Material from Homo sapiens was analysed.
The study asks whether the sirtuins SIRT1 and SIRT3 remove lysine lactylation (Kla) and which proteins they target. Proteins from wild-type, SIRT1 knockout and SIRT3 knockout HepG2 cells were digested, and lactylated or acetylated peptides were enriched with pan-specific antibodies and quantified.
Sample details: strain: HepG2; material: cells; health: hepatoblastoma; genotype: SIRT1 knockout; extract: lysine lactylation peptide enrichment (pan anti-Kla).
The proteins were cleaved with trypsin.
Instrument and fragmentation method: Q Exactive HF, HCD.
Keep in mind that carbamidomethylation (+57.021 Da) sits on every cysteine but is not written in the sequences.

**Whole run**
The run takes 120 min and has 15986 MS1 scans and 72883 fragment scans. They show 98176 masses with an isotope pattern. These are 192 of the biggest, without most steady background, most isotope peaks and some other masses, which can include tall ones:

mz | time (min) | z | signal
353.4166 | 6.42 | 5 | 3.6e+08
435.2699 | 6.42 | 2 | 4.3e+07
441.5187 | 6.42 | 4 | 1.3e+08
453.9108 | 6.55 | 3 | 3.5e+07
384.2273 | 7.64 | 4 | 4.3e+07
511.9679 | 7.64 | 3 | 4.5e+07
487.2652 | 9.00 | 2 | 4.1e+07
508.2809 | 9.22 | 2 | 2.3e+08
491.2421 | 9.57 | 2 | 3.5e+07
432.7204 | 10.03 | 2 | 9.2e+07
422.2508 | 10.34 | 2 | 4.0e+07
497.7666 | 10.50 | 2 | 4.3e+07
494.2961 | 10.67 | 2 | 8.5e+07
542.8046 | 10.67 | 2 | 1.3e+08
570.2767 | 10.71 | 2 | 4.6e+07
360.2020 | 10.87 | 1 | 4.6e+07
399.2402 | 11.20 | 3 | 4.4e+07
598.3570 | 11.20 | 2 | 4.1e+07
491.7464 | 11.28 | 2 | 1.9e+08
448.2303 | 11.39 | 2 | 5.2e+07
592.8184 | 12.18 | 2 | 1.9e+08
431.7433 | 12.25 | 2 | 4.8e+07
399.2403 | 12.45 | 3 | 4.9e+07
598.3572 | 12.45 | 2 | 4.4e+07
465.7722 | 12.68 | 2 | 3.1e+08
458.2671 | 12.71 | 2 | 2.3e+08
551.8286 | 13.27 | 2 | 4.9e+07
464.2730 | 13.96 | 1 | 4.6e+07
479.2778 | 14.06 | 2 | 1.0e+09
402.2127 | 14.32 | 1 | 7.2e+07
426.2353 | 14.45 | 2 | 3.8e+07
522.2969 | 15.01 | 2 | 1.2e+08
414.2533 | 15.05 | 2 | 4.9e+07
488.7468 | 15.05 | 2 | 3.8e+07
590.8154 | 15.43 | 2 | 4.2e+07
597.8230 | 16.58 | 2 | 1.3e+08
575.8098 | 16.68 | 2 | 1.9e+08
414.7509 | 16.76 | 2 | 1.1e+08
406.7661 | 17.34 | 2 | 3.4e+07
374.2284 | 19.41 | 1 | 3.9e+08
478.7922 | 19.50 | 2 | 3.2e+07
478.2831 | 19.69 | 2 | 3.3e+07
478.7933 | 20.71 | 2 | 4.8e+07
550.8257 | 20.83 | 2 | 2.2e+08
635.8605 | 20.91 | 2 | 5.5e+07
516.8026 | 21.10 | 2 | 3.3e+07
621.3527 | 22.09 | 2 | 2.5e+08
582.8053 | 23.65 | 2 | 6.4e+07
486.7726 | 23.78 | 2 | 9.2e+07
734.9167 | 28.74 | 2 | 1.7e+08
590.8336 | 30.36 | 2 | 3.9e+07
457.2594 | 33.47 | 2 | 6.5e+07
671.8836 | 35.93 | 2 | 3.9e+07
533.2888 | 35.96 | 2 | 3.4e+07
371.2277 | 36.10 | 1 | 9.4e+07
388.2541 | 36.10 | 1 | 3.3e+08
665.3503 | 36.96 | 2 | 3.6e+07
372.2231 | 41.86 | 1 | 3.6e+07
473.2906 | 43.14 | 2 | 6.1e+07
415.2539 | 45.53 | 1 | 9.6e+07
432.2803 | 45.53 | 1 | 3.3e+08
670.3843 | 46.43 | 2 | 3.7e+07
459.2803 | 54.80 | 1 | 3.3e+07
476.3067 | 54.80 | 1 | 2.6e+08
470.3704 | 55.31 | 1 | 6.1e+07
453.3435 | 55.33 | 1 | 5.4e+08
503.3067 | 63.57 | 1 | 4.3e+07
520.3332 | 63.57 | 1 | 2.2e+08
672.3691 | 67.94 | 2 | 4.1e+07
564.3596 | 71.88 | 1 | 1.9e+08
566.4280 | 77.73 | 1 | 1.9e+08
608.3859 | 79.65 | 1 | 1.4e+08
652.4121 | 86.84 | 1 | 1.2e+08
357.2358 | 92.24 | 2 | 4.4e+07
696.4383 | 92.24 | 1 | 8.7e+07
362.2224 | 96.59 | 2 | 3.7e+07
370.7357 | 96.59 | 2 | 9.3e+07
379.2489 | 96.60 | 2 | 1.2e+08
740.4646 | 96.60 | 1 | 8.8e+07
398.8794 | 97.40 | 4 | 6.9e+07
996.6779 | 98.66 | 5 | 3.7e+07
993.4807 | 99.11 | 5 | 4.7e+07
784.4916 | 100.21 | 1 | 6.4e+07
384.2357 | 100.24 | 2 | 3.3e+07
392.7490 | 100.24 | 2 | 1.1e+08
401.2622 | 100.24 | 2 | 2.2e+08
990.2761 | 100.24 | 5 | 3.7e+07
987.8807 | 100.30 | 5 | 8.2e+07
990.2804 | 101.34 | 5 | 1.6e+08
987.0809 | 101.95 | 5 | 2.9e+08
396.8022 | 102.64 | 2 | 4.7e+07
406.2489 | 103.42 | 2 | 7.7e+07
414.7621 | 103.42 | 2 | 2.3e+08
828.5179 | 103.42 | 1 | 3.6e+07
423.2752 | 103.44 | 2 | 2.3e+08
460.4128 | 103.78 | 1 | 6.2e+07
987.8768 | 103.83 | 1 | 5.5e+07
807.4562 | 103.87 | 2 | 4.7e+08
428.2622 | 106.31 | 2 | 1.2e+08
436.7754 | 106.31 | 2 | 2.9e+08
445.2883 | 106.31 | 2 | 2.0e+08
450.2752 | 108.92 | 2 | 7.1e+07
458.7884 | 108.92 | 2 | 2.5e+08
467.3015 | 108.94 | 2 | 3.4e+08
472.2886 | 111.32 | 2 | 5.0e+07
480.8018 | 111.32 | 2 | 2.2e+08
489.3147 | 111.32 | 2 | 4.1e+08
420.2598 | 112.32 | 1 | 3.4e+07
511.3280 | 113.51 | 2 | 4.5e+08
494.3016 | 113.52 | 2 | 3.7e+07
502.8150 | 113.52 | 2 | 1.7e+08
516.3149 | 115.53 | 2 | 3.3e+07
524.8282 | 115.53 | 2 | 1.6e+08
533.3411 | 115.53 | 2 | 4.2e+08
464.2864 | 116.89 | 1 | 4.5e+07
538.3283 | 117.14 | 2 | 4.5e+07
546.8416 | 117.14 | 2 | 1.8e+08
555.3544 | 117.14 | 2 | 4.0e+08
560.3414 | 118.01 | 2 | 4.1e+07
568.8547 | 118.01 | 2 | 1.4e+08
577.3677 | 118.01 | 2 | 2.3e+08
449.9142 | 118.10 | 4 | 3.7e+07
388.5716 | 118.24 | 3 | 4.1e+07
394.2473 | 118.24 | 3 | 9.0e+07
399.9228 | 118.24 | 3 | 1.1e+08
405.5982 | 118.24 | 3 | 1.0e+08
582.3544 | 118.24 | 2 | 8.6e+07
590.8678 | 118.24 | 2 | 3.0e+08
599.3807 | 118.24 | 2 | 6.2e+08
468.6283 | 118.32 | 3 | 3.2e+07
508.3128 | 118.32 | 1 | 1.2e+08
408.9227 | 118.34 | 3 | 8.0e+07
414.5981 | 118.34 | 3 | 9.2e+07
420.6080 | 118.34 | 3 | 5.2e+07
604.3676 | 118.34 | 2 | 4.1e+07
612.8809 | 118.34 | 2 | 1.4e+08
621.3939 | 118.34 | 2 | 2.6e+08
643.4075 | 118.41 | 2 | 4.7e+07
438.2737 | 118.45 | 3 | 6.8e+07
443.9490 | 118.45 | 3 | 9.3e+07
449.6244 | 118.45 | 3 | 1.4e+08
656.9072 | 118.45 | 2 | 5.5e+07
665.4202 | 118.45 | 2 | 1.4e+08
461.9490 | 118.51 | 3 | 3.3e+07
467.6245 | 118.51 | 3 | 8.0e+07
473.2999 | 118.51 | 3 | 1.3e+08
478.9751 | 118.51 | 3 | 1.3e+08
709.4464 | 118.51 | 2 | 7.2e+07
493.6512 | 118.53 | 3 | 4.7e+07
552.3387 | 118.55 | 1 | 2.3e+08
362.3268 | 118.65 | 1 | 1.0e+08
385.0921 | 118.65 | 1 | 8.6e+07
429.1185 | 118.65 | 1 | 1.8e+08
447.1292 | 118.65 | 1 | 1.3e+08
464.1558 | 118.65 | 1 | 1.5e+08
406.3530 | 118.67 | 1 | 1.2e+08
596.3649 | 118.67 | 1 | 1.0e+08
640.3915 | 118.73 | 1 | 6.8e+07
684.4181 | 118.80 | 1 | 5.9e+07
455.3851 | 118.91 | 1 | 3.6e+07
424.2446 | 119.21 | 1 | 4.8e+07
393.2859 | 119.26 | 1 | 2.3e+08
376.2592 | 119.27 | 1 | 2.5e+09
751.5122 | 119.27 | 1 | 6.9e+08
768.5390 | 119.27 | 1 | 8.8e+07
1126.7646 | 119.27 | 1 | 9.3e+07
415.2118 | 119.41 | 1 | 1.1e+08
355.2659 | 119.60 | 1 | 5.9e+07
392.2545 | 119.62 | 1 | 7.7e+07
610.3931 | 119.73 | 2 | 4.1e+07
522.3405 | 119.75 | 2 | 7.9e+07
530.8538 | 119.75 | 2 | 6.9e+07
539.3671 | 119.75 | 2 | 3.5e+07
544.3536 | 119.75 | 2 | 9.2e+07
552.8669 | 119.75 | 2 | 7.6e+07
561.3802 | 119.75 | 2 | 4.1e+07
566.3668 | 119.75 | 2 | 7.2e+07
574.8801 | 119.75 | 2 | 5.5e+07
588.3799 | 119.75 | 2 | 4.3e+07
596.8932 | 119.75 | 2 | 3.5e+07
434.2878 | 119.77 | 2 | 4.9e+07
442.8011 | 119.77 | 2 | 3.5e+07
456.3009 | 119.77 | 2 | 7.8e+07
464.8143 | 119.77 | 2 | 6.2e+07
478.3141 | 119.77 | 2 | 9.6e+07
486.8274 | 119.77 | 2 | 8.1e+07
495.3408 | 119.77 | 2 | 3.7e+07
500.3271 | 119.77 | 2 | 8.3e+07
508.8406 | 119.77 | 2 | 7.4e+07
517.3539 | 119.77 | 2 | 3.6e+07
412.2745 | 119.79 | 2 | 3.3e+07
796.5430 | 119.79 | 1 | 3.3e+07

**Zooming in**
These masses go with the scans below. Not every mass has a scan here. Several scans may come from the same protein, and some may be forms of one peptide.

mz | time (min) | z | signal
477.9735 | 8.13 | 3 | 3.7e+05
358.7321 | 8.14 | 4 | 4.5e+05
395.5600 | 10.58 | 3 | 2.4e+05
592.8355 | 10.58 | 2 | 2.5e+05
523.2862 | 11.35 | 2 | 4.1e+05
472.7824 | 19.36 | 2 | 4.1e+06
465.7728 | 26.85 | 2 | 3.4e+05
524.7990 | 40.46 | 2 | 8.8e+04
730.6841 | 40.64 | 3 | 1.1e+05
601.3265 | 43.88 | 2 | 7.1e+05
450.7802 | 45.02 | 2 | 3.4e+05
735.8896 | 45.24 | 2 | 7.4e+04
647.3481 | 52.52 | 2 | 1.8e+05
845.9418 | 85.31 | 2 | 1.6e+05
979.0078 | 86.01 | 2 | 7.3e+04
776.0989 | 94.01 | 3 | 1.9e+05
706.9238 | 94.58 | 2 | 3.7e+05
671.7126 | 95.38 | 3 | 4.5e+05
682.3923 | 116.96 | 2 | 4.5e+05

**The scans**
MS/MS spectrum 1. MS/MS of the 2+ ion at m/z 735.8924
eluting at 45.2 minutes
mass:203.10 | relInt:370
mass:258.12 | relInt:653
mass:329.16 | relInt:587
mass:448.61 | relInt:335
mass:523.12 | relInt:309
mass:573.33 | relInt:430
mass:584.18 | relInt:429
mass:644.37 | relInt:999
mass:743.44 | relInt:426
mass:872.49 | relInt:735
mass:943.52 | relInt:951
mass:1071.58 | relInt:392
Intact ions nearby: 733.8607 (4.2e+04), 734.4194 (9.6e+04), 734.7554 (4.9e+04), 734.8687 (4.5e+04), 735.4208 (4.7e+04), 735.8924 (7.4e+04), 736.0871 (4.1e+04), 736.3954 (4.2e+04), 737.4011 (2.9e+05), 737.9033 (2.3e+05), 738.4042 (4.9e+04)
Assigned peaks:
ion	m/z
b2	258.12
b3	329.16
y4	573.33
y5	644.37
y6	743.44
y7	872.49
y8	943.52
y9	1071.58
First choice: WAAAQAEVAPK[Lactyl]TR (confidence 85%)
Source protein: Nucleosome-remodeling factor subunit BPTF (BPTF, Q12830)

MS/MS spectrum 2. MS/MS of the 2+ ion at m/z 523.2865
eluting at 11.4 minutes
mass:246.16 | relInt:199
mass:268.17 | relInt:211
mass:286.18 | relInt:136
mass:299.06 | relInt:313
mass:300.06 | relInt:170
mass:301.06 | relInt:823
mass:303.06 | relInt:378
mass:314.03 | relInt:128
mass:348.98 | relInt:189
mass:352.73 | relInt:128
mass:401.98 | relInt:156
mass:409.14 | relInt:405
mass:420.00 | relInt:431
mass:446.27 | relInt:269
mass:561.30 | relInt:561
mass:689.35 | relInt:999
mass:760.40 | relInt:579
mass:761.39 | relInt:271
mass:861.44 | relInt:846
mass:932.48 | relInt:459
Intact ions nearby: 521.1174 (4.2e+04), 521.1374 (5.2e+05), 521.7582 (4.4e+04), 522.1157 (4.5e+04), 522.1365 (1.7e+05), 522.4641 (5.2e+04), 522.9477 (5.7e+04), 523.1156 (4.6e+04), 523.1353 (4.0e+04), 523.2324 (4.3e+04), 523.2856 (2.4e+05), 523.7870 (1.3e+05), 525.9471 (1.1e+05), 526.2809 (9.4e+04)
Assigned peaks:
ion	m/z
y2	246.16
b3-H2O	268.17
b3	286.18
y3	446.27
y4	561.30
y5	689.35
y6	760.40
y7	861.44
y8	932.48
First choice: LATAQDK[Lactyl]AR (confidence 90%)
Source protein: Activator of basal transcription 1 (ABT1, Q9ULW3)

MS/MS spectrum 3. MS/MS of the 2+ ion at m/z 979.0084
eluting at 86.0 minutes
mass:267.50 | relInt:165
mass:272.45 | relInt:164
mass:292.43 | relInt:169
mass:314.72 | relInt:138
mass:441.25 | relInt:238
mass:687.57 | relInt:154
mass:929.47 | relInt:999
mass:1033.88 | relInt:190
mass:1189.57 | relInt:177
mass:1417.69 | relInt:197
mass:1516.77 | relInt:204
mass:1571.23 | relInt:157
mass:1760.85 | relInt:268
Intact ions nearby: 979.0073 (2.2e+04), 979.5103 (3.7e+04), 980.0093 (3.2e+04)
Assigned peaks:
ion	m/z
b4	441.25
y16 2+	929.47
y10	1189.57
y12	1417.69
y13	1516.77
y15	1760.85
First choice: VPPFVDLNVNSNEGK[Lactyl]QK (confidence 35%)
Source protein: ATP-dependent RNA helicase DDX18 (DDX18, Q9NVP1), if the peptide is right

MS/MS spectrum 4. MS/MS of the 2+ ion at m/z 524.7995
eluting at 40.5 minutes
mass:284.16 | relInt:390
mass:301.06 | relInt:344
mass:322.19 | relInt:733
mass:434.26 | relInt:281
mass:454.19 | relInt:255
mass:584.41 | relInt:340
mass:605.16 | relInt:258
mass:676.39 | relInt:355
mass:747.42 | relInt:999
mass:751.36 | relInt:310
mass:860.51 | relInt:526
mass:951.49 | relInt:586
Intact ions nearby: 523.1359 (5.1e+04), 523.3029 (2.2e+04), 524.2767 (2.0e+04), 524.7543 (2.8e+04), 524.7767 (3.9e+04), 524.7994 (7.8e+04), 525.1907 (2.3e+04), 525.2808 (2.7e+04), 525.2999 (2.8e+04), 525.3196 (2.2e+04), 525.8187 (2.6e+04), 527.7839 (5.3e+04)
Assigned peaks:
ion	m/z
b3-H2O	284.16
y3	434.26
y5	676.39
y6	747.42
y7	860.51
First choice: STLAELK[Lactyl]SK (confidence 80%) or STLAELKSK[Lactyl] (confidence 10%)
Positional isomers that this scan does not fully resolve.
Source protein: Mitotic checkpoint serine/threonine-protein kinase BUB1 beta (BUB1B, O60566)

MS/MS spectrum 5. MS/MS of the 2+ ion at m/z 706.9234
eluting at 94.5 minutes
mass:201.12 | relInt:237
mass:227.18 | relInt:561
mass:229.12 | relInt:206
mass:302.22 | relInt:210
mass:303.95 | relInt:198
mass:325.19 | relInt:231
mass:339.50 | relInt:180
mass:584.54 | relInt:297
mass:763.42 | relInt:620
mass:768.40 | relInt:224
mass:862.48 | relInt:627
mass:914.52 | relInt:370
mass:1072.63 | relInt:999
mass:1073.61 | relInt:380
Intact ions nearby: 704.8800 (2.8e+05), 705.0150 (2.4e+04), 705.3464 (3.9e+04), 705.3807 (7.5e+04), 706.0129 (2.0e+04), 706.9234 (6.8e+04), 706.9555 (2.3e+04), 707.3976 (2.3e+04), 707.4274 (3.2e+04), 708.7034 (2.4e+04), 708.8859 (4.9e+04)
Assigned peaks:
ion	m/z
internal IS	201.12
b2	227.18
internal LNP	325.19
y6	763.42
y7	862.48
y9	1072.63
First choice: LLNPLVSK[Lactyl]ISEK (confidence 35%)
Source protein: Nucleolar protein 10 (NOL10, Q9BSC4), if the peptide is right

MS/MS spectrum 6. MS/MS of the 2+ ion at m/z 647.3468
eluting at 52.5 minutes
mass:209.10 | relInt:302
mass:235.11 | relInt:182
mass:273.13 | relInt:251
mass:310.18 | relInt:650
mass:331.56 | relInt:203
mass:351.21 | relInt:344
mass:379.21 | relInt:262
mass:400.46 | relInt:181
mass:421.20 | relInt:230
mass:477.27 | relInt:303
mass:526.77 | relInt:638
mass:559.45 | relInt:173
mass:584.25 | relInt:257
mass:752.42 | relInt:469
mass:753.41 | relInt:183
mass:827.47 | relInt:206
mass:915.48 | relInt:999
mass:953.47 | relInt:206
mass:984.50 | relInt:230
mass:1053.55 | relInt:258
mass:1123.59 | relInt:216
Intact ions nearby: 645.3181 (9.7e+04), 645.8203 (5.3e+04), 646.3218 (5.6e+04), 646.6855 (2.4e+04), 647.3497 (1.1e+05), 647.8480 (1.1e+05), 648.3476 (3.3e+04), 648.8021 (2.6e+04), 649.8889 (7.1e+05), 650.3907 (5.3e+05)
Assigned peaks:
ion	m/z
internal AH	209.10
y2	310.18
a4	351.21
b4	379.21
y3-H2O	421.20
internal YLK[Lactyl]	477.27
y7 2+	526.77
y5	752.42
y6	915.48
b8	984.50
y8	1123.59
First choice: GLAHYLK[Lactyl]EYK (confidence 85%)
Source protein: Transcription elongation factor A protein-like 4 (TCEAL4, Q96EI5)

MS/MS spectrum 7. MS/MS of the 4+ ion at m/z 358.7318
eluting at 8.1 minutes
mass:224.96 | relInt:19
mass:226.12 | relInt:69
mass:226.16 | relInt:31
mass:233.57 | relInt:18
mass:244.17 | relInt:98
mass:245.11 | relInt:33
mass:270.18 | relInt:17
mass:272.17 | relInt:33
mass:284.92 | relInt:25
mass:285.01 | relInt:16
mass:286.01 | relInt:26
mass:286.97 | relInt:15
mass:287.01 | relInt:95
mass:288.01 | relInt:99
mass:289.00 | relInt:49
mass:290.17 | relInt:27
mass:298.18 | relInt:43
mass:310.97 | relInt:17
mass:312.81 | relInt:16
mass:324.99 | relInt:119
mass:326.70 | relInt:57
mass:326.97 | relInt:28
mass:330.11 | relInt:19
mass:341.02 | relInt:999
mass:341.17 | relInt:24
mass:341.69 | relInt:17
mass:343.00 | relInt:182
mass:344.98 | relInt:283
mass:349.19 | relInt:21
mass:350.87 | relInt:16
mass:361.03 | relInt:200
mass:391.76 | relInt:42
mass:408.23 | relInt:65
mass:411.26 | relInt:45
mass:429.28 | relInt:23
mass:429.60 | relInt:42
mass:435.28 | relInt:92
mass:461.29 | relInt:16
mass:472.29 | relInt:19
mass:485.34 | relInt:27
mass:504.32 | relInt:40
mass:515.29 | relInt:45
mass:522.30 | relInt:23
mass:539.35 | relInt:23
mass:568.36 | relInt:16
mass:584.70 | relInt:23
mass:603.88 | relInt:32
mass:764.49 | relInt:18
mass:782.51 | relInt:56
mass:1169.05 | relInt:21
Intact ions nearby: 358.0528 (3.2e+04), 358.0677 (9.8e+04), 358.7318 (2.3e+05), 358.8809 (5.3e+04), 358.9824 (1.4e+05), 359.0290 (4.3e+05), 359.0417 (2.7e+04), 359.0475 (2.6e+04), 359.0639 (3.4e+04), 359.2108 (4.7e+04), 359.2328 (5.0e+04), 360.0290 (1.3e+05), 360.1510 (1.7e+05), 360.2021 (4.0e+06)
Assigned peaks:
ion	m/z
b2	226.16
y2	244.17
y6 2+	391.76
b11 3+	429.28
y11 3+	435.28
y4	485.34
y8 2+	504.32
y10 2+	603.88
y6	782.51
First choice: KPAKPQPK[Lactyl]LKPK (confidence 25%) or KPAKPQPKLKPK[Lactyl] (confidence 5%)
Positional isomers that this scan does not fully resolve.
Source protein: YTH domain-containing family protein 3 (YTHDF3, Q7Z739), if the peptide is right

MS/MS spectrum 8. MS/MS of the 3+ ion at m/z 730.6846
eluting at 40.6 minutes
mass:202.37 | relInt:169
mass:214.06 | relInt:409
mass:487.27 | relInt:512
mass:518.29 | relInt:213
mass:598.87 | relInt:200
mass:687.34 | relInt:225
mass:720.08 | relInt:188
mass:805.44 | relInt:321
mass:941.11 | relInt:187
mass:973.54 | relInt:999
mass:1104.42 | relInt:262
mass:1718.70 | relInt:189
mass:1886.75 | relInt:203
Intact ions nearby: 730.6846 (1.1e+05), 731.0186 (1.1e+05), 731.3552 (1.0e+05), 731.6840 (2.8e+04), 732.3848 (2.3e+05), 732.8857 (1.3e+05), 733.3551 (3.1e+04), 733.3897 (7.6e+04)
Assigned peaks:
ion	m/z
y9 2+	487.27
y4	518.29
y7	805.44
y9	973.54
b9	1104.42
First choice: DKEQCAEENIPASSLNK[Lactyl]GK (confidence 35%)
Source protein: Integrator complex subunit 6 (INTS6, Q9UL03), if the peptide is right

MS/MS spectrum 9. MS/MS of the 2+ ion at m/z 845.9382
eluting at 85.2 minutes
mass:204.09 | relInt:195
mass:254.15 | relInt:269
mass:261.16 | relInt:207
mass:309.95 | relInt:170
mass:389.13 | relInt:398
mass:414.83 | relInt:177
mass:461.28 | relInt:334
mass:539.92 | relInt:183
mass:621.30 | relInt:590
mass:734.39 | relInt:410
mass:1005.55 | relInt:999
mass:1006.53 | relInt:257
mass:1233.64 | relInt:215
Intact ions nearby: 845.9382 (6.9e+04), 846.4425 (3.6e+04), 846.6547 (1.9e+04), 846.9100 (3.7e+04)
Assigned peaks:
ion	m/z
b3-H2O	254.15
y2	261.16
internal SADD	389.13
y3	461.28
y4	621.30
y5	734.39
y8	1005.55
y10	1233.64
First choice: LASADDIGTLICK[Lactyl]NK (confidence 40%)
Source protein: Nucleosome-remodeling factor subunit BPTF (BPTF, Q12830), if the peptide is right

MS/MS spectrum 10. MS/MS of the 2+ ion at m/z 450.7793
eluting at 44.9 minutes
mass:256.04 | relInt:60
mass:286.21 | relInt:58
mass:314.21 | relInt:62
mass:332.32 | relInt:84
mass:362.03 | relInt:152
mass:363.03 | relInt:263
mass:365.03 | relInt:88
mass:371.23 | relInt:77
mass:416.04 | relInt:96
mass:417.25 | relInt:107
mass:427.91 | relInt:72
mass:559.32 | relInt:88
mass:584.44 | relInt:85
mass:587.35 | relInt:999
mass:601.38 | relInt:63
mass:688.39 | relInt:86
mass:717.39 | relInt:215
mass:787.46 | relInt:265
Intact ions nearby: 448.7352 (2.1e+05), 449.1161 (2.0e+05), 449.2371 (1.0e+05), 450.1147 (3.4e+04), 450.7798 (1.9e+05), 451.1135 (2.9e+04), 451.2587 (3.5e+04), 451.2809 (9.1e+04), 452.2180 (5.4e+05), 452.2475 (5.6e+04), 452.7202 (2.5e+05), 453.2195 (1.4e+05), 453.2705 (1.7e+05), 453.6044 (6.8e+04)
Assigned peaks:
ion	m/z
a2	286.21
b2	314.21
b3	371.23
y3	417.25
y5	587.35
y6	787.46
First choice: LK[Lactyl]GILER (confidence 90%)
Source protein: Integrator complex subunit 13 (INTS13, Q9NVM9)

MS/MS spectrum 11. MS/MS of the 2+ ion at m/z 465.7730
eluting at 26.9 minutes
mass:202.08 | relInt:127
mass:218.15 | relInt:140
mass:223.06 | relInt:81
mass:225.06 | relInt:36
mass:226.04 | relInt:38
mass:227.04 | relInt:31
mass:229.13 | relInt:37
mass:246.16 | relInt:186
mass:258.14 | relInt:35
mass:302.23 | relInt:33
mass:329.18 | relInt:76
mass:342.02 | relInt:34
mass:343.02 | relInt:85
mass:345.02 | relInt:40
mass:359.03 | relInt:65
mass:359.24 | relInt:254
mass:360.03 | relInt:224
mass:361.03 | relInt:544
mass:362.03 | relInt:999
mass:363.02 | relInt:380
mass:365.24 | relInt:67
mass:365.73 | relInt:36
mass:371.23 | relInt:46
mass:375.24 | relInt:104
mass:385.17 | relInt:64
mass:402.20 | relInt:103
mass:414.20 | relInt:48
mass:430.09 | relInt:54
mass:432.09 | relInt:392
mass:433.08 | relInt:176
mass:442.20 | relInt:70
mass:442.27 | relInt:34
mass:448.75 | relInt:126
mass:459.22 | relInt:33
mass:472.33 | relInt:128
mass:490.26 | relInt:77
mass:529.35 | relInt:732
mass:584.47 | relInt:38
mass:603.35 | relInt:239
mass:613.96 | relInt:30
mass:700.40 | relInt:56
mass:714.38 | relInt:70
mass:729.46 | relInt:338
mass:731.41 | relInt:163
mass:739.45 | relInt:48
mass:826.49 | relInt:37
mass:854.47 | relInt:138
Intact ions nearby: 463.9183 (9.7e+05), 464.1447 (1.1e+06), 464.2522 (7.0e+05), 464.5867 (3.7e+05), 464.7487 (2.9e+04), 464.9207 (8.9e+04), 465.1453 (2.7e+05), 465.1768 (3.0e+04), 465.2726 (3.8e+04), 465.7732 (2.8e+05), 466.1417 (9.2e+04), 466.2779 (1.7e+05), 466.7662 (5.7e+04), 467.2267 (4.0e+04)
Assigned peaks:
ion	m/z
b2	202.08
y2-NH3	229.13
y2	246.16
y3	359.24
y6 2+	365.24
internal K[Lactyl]GL	371.23
b3-NH3	385.17
b3	402.20
b4-NH3	442.20
b4	459.22
y4	472.33
y5	529.35
y6	729.46
First choice: SNK[Lactyl]GLLAR (confidence 90%)
Source protein: Activator of basal transcription 1 (ABT1, Q9ULW3)

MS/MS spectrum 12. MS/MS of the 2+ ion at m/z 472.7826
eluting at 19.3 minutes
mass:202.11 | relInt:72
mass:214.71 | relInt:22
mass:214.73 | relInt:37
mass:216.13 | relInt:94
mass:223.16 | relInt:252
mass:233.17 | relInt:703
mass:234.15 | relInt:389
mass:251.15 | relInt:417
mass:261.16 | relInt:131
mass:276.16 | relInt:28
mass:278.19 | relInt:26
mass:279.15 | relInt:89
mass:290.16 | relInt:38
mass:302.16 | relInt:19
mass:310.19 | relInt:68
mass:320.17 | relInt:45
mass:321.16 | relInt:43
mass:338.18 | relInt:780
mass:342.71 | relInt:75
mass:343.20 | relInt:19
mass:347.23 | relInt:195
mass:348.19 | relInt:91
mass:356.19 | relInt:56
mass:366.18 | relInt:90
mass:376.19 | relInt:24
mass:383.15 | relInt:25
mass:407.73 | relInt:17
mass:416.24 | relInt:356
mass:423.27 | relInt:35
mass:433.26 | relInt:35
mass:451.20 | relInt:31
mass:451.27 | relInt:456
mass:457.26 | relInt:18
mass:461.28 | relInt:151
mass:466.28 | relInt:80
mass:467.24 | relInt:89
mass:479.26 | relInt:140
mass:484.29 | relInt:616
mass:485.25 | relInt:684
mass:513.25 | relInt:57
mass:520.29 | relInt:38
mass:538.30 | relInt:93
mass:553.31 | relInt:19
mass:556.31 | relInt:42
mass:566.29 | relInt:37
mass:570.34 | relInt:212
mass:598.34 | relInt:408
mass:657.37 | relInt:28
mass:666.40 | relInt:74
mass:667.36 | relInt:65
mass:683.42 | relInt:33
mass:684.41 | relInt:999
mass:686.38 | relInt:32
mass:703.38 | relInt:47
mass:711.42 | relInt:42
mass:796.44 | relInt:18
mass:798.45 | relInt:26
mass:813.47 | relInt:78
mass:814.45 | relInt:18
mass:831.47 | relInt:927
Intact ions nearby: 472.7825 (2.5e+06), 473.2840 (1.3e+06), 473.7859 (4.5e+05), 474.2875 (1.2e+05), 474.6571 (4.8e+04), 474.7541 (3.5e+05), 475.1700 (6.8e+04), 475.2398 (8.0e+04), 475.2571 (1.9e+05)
Assigned peaks:
ion	m/z
y2-H2O	216.13
internal HI-CO	223.16
a2	233.17
y2	234.15
internal HI	251.15
b2	261.16
internal K[Lactyl]H-CO	310.19
internal K[Lactyl]H	338.18
y5 2+	342.71
y3	347.23
internal FK[Lactyl]	348.19
y6 2+	416.24
internal K[Lactyl]HI	451.27
b3	461.28
y4-H2O	466.28
y4	484.29
internal FK[Lactyl]H	485.25
internal K[Lactyl]HIS	538.30
a4	570.34
b4	598.34
y5-H2O	666.40
a5	683.42
y5	684.41
b5	711.42
b6	798.45
y6-H2O	813.47
y6-NH3	814.45
y6	831.47
First choice: IFK[Lactyl]HISK (confidence 75%)
Source protein: ATP-dependent RNA helicase DDX18 (DDX18, Q9NVP1), if the peptide is right

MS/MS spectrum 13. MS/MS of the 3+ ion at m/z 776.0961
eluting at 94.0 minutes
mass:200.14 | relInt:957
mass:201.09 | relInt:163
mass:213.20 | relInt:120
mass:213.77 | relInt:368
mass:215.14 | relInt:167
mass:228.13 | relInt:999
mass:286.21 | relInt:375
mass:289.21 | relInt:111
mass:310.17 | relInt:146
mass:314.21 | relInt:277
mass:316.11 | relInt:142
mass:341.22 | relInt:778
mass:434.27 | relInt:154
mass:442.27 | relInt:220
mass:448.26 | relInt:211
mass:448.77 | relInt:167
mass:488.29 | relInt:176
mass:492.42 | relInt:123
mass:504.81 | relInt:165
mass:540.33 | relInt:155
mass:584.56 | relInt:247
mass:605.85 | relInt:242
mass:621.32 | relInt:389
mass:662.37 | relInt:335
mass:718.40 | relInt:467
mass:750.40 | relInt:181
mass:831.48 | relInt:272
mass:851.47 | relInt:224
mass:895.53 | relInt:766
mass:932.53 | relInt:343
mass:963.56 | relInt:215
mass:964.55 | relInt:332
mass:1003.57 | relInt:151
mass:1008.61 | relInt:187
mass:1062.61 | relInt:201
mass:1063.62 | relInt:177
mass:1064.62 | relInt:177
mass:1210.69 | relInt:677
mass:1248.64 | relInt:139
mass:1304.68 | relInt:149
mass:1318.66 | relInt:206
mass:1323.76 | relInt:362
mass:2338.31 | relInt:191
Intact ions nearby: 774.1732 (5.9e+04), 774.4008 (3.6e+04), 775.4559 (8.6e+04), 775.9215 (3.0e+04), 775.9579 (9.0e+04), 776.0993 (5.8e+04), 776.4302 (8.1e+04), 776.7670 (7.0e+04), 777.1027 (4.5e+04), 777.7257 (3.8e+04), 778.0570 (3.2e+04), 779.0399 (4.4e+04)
Assigned peaks:
ion	m/z
a2	286.21
b2	314.21
internal AED	316.11
b3	442.27
b7 2+	448.26
b8 2+	504.81
b9 2+	540.33
b11 2+	662.37
y6	718.40
y7	831.48
b7	895.53
y8	932.53
y9	1003.57
b8	1008.61
b9-NH3	1062.61
y12	1318.66
First choice: K[Lactyl]LQKPVEIAEDATLEETLVK (confidence 40%)
Source protein: PIN2/TERF1-interacting telomerase inhibitor 1 (PINX1, Q96BK5), if the peptide is right

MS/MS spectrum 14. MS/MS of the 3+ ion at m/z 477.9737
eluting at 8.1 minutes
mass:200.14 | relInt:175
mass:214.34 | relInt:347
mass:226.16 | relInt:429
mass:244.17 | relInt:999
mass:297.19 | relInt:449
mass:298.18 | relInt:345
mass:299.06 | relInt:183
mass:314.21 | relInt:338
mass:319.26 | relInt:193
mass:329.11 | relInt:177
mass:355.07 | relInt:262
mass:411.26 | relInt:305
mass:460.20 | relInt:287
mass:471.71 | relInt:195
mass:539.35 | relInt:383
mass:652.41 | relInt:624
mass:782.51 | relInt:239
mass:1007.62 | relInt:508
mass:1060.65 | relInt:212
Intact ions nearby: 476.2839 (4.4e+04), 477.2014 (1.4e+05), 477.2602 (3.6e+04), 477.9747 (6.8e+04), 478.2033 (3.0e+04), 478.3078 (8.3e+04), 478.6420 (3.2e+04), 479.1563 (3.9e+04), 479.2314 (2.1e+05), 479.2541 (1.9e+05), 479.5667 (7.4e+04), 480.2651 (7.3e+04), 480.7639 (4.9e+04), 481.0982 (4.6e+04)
Assigned peaks:
ion	m/z
internal AK	200.14
b2	226.16
y2	244.17
b3	297.19
internal K[Lactyl]L	314.21
internal PK[Lactyl]L	411.26
internal PK[Lactyl]LK	539.35
y11 2+	652.41
y6	782.51
y8	1007.62
b9	1060.65
First choice: KPAKPQPK[Lactyl]LKPK (confidence 60%) or KPAKPQPKLK[Lactyl]PK (confidence 25%)
Positional isomers that this scan does not fully resolve.
Source protein: YTH domain-containing family protein 3 (YTHDF3, Q7Z739)

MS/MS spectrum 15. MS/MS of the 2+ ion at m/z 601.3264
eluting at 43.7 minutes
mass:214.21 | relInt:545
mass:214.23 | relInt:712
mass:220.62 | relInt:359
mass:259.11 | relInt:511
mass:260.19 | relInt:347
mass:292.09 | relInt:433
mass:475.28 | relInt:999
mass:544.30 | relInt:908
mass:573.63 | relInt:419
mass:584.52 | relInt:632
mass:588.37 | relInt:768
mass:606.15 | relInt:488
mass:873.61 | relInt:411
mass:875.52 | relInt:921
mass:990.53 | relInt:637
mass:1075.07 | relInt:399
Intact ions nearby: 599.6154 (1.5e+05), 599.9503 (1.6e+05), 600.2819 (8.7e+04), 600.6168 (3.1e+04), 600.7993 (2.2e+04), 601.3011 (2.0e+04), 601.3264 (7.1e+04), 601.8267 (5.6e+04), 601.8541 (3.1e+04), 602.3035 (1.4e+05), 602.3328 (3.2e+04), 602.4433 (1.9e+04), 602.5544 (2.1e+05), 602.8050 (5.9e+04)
Assigned peaks:
ion	m/z
y2	260.19
y4	475.28
y9 2+	544.30
y5	588.37
y7	875.52
y8	990.53
First choice: NPDSK[Lactyl]LSQLK (confidence 90%)
Source protein: Nucleosome-remodeling factor subunit BPTF (BPTF, Q12830)

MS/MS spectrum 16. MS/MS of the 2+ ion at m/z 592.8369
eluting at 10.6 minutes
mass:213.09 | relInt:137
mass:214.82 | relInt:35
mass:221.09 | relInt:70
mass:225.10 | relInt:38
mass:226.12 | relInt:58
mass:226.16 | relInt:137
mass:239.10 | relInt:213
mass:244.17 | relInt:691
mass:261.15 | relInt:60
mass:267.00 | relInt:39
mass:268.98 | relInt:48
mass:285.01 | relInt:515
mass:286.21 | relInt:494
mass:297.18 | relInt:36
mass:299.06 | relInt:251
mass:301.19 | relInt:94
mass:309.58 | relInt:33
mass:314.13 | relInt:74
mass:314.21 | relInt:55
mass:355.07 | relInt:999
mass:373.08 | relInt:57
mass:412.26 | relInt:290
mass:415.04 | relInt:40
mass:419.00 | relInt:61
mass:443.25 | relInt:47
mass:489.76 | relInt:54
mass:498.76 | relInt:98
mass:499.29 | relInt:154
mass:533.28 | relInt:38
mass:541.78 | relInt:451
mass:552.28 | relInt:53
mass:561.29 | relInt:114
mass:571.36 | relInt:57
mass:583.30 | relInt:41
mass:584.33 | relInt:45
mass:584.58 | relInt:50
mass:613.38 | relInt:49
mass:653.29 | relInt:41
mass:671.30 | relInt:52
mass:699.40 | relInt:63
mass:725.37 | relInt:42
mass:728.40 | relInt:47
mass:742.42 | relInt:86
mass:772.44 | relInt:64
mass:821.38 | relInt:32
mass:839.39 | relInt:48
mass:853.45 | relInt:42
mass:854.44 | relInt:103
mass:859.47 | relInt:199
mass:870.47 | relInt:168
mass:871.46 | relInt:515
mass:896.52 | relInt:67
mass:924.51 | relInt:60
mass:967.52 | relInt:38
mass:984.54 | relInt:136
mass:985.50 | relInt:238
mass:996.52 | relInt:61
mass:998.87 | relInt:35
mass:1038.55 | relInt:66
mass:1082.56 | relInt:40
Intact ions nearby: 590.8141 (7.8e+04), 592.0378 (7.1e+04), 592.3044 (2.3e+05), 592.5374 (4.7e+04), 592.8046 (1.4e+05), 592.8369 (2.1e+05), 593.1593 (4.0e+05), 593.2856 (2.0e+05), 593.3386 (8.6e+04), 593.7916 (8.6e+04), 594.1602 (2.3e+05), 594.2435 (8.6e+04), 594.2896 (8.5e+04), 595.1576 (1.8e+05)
Assigned peaks:
ion	m/z
y2	261.15
a2	286.21
b2-NH3	297.18
b2	314.21
b3	443.25
p-NH3 2+	584.33
y5	613.38
b5	728.40
y6	742.42
y7-H2O	853.45
y7-NH3	854.44
y7	871.46
a7	896.52
b7	924.51
y8-NH3	967.52
y8	984.54
b8	1038.55
First choice: K[Lactyl]LEERPVNK (confidence 90%)
Source protein: Nucleosome-remodeling factor subunit BPTF (BPTF, Q12830)

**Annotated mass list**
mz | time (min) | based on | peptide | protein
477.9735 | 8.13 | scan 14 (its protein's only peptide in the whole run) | KPAKPQPK[Lactyl]LKPK (site uncertain) | YTHDF3 (rests on one peptide)
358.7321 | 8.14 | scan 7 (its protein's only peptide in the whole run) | KPAKPQPK[Lactyl]LKPK (only a guess) | YTHDF3, if the peptide is right (rests on one peptide)
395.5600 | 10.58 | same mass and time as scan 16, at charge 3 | K[Lactyl]LEERPVNK | BPTF
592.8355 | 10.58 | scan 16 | K[Lactyl]LEERPVNK | BPTF
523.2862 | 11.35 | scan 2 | LATAQDK[Lactyl]AR | ABT1
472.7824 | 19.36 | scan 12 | IFK[Lactyl]HISK (uncertain) | DDX18, if the peptide is right
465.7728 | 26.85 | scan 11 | SNK[Lactyl]GLLAR | ABT1
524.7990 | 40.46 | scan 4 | STLAELK[Lactyl]SK (site uncertain) | BUB1B
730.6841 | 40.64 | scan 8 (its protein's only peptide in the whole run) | DKEQCAEENIPASSLNK[Lactyl]GK (only a guess) | INTS6, if the peptide is right (rests on one peptide)
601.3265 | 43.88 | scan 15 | NPDSK[Lactyl]LSQLK | BPTF
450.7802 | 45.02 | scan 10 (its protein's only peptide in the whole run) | LK[Lactyl]GILER | INTS13 (rests on one peptide)
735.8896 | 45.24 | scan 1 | WAAAQAEVAPK[Lactyl]TR | BPTF
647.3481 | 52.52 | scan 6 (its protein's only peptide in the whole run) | GLAHYLK[Lactyl]EYK | TCEAL4 (rests on one peptide)
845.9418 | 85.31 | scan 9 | LASADDIGTLICK[Lactyl]NK (only a guess) | BPTF, if the peptide is right
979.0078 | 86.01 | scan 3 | VPPFVDLNVNSNEGK[Lactyl]QK (only a guess) | DDX18, if the peptide is right
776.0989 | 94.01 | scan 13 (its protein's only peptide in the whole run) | K[Lactyl]LQKPVEIAEDATLEETLVK (only a guess) | PINX1, if the peptide is right (rests on one peptide)
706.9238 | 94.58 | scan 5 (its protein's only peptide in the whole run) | LLNPLVSK[Lactyl]ISEK (only a guess) | NOL10, if the peptide is right (rests on one peptide)
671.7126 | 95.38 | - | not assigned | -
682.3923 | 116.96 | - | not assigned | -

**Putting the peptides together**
- Scans 1, 15 and 16: 3 peptides of Nucleosome-remodeling factor subunit BPTF (BPTF, Q12830). These scans cover residues 51-63, 782-791 and 1492-1500 of its 3046 residues. Scan 9 may belong here too.
- Scans 2 and 11: 2 peptides of Activator of basal transcription 1 (ABT1, Q9ULW3). These scans cover residues 236-252 of its 272 residues.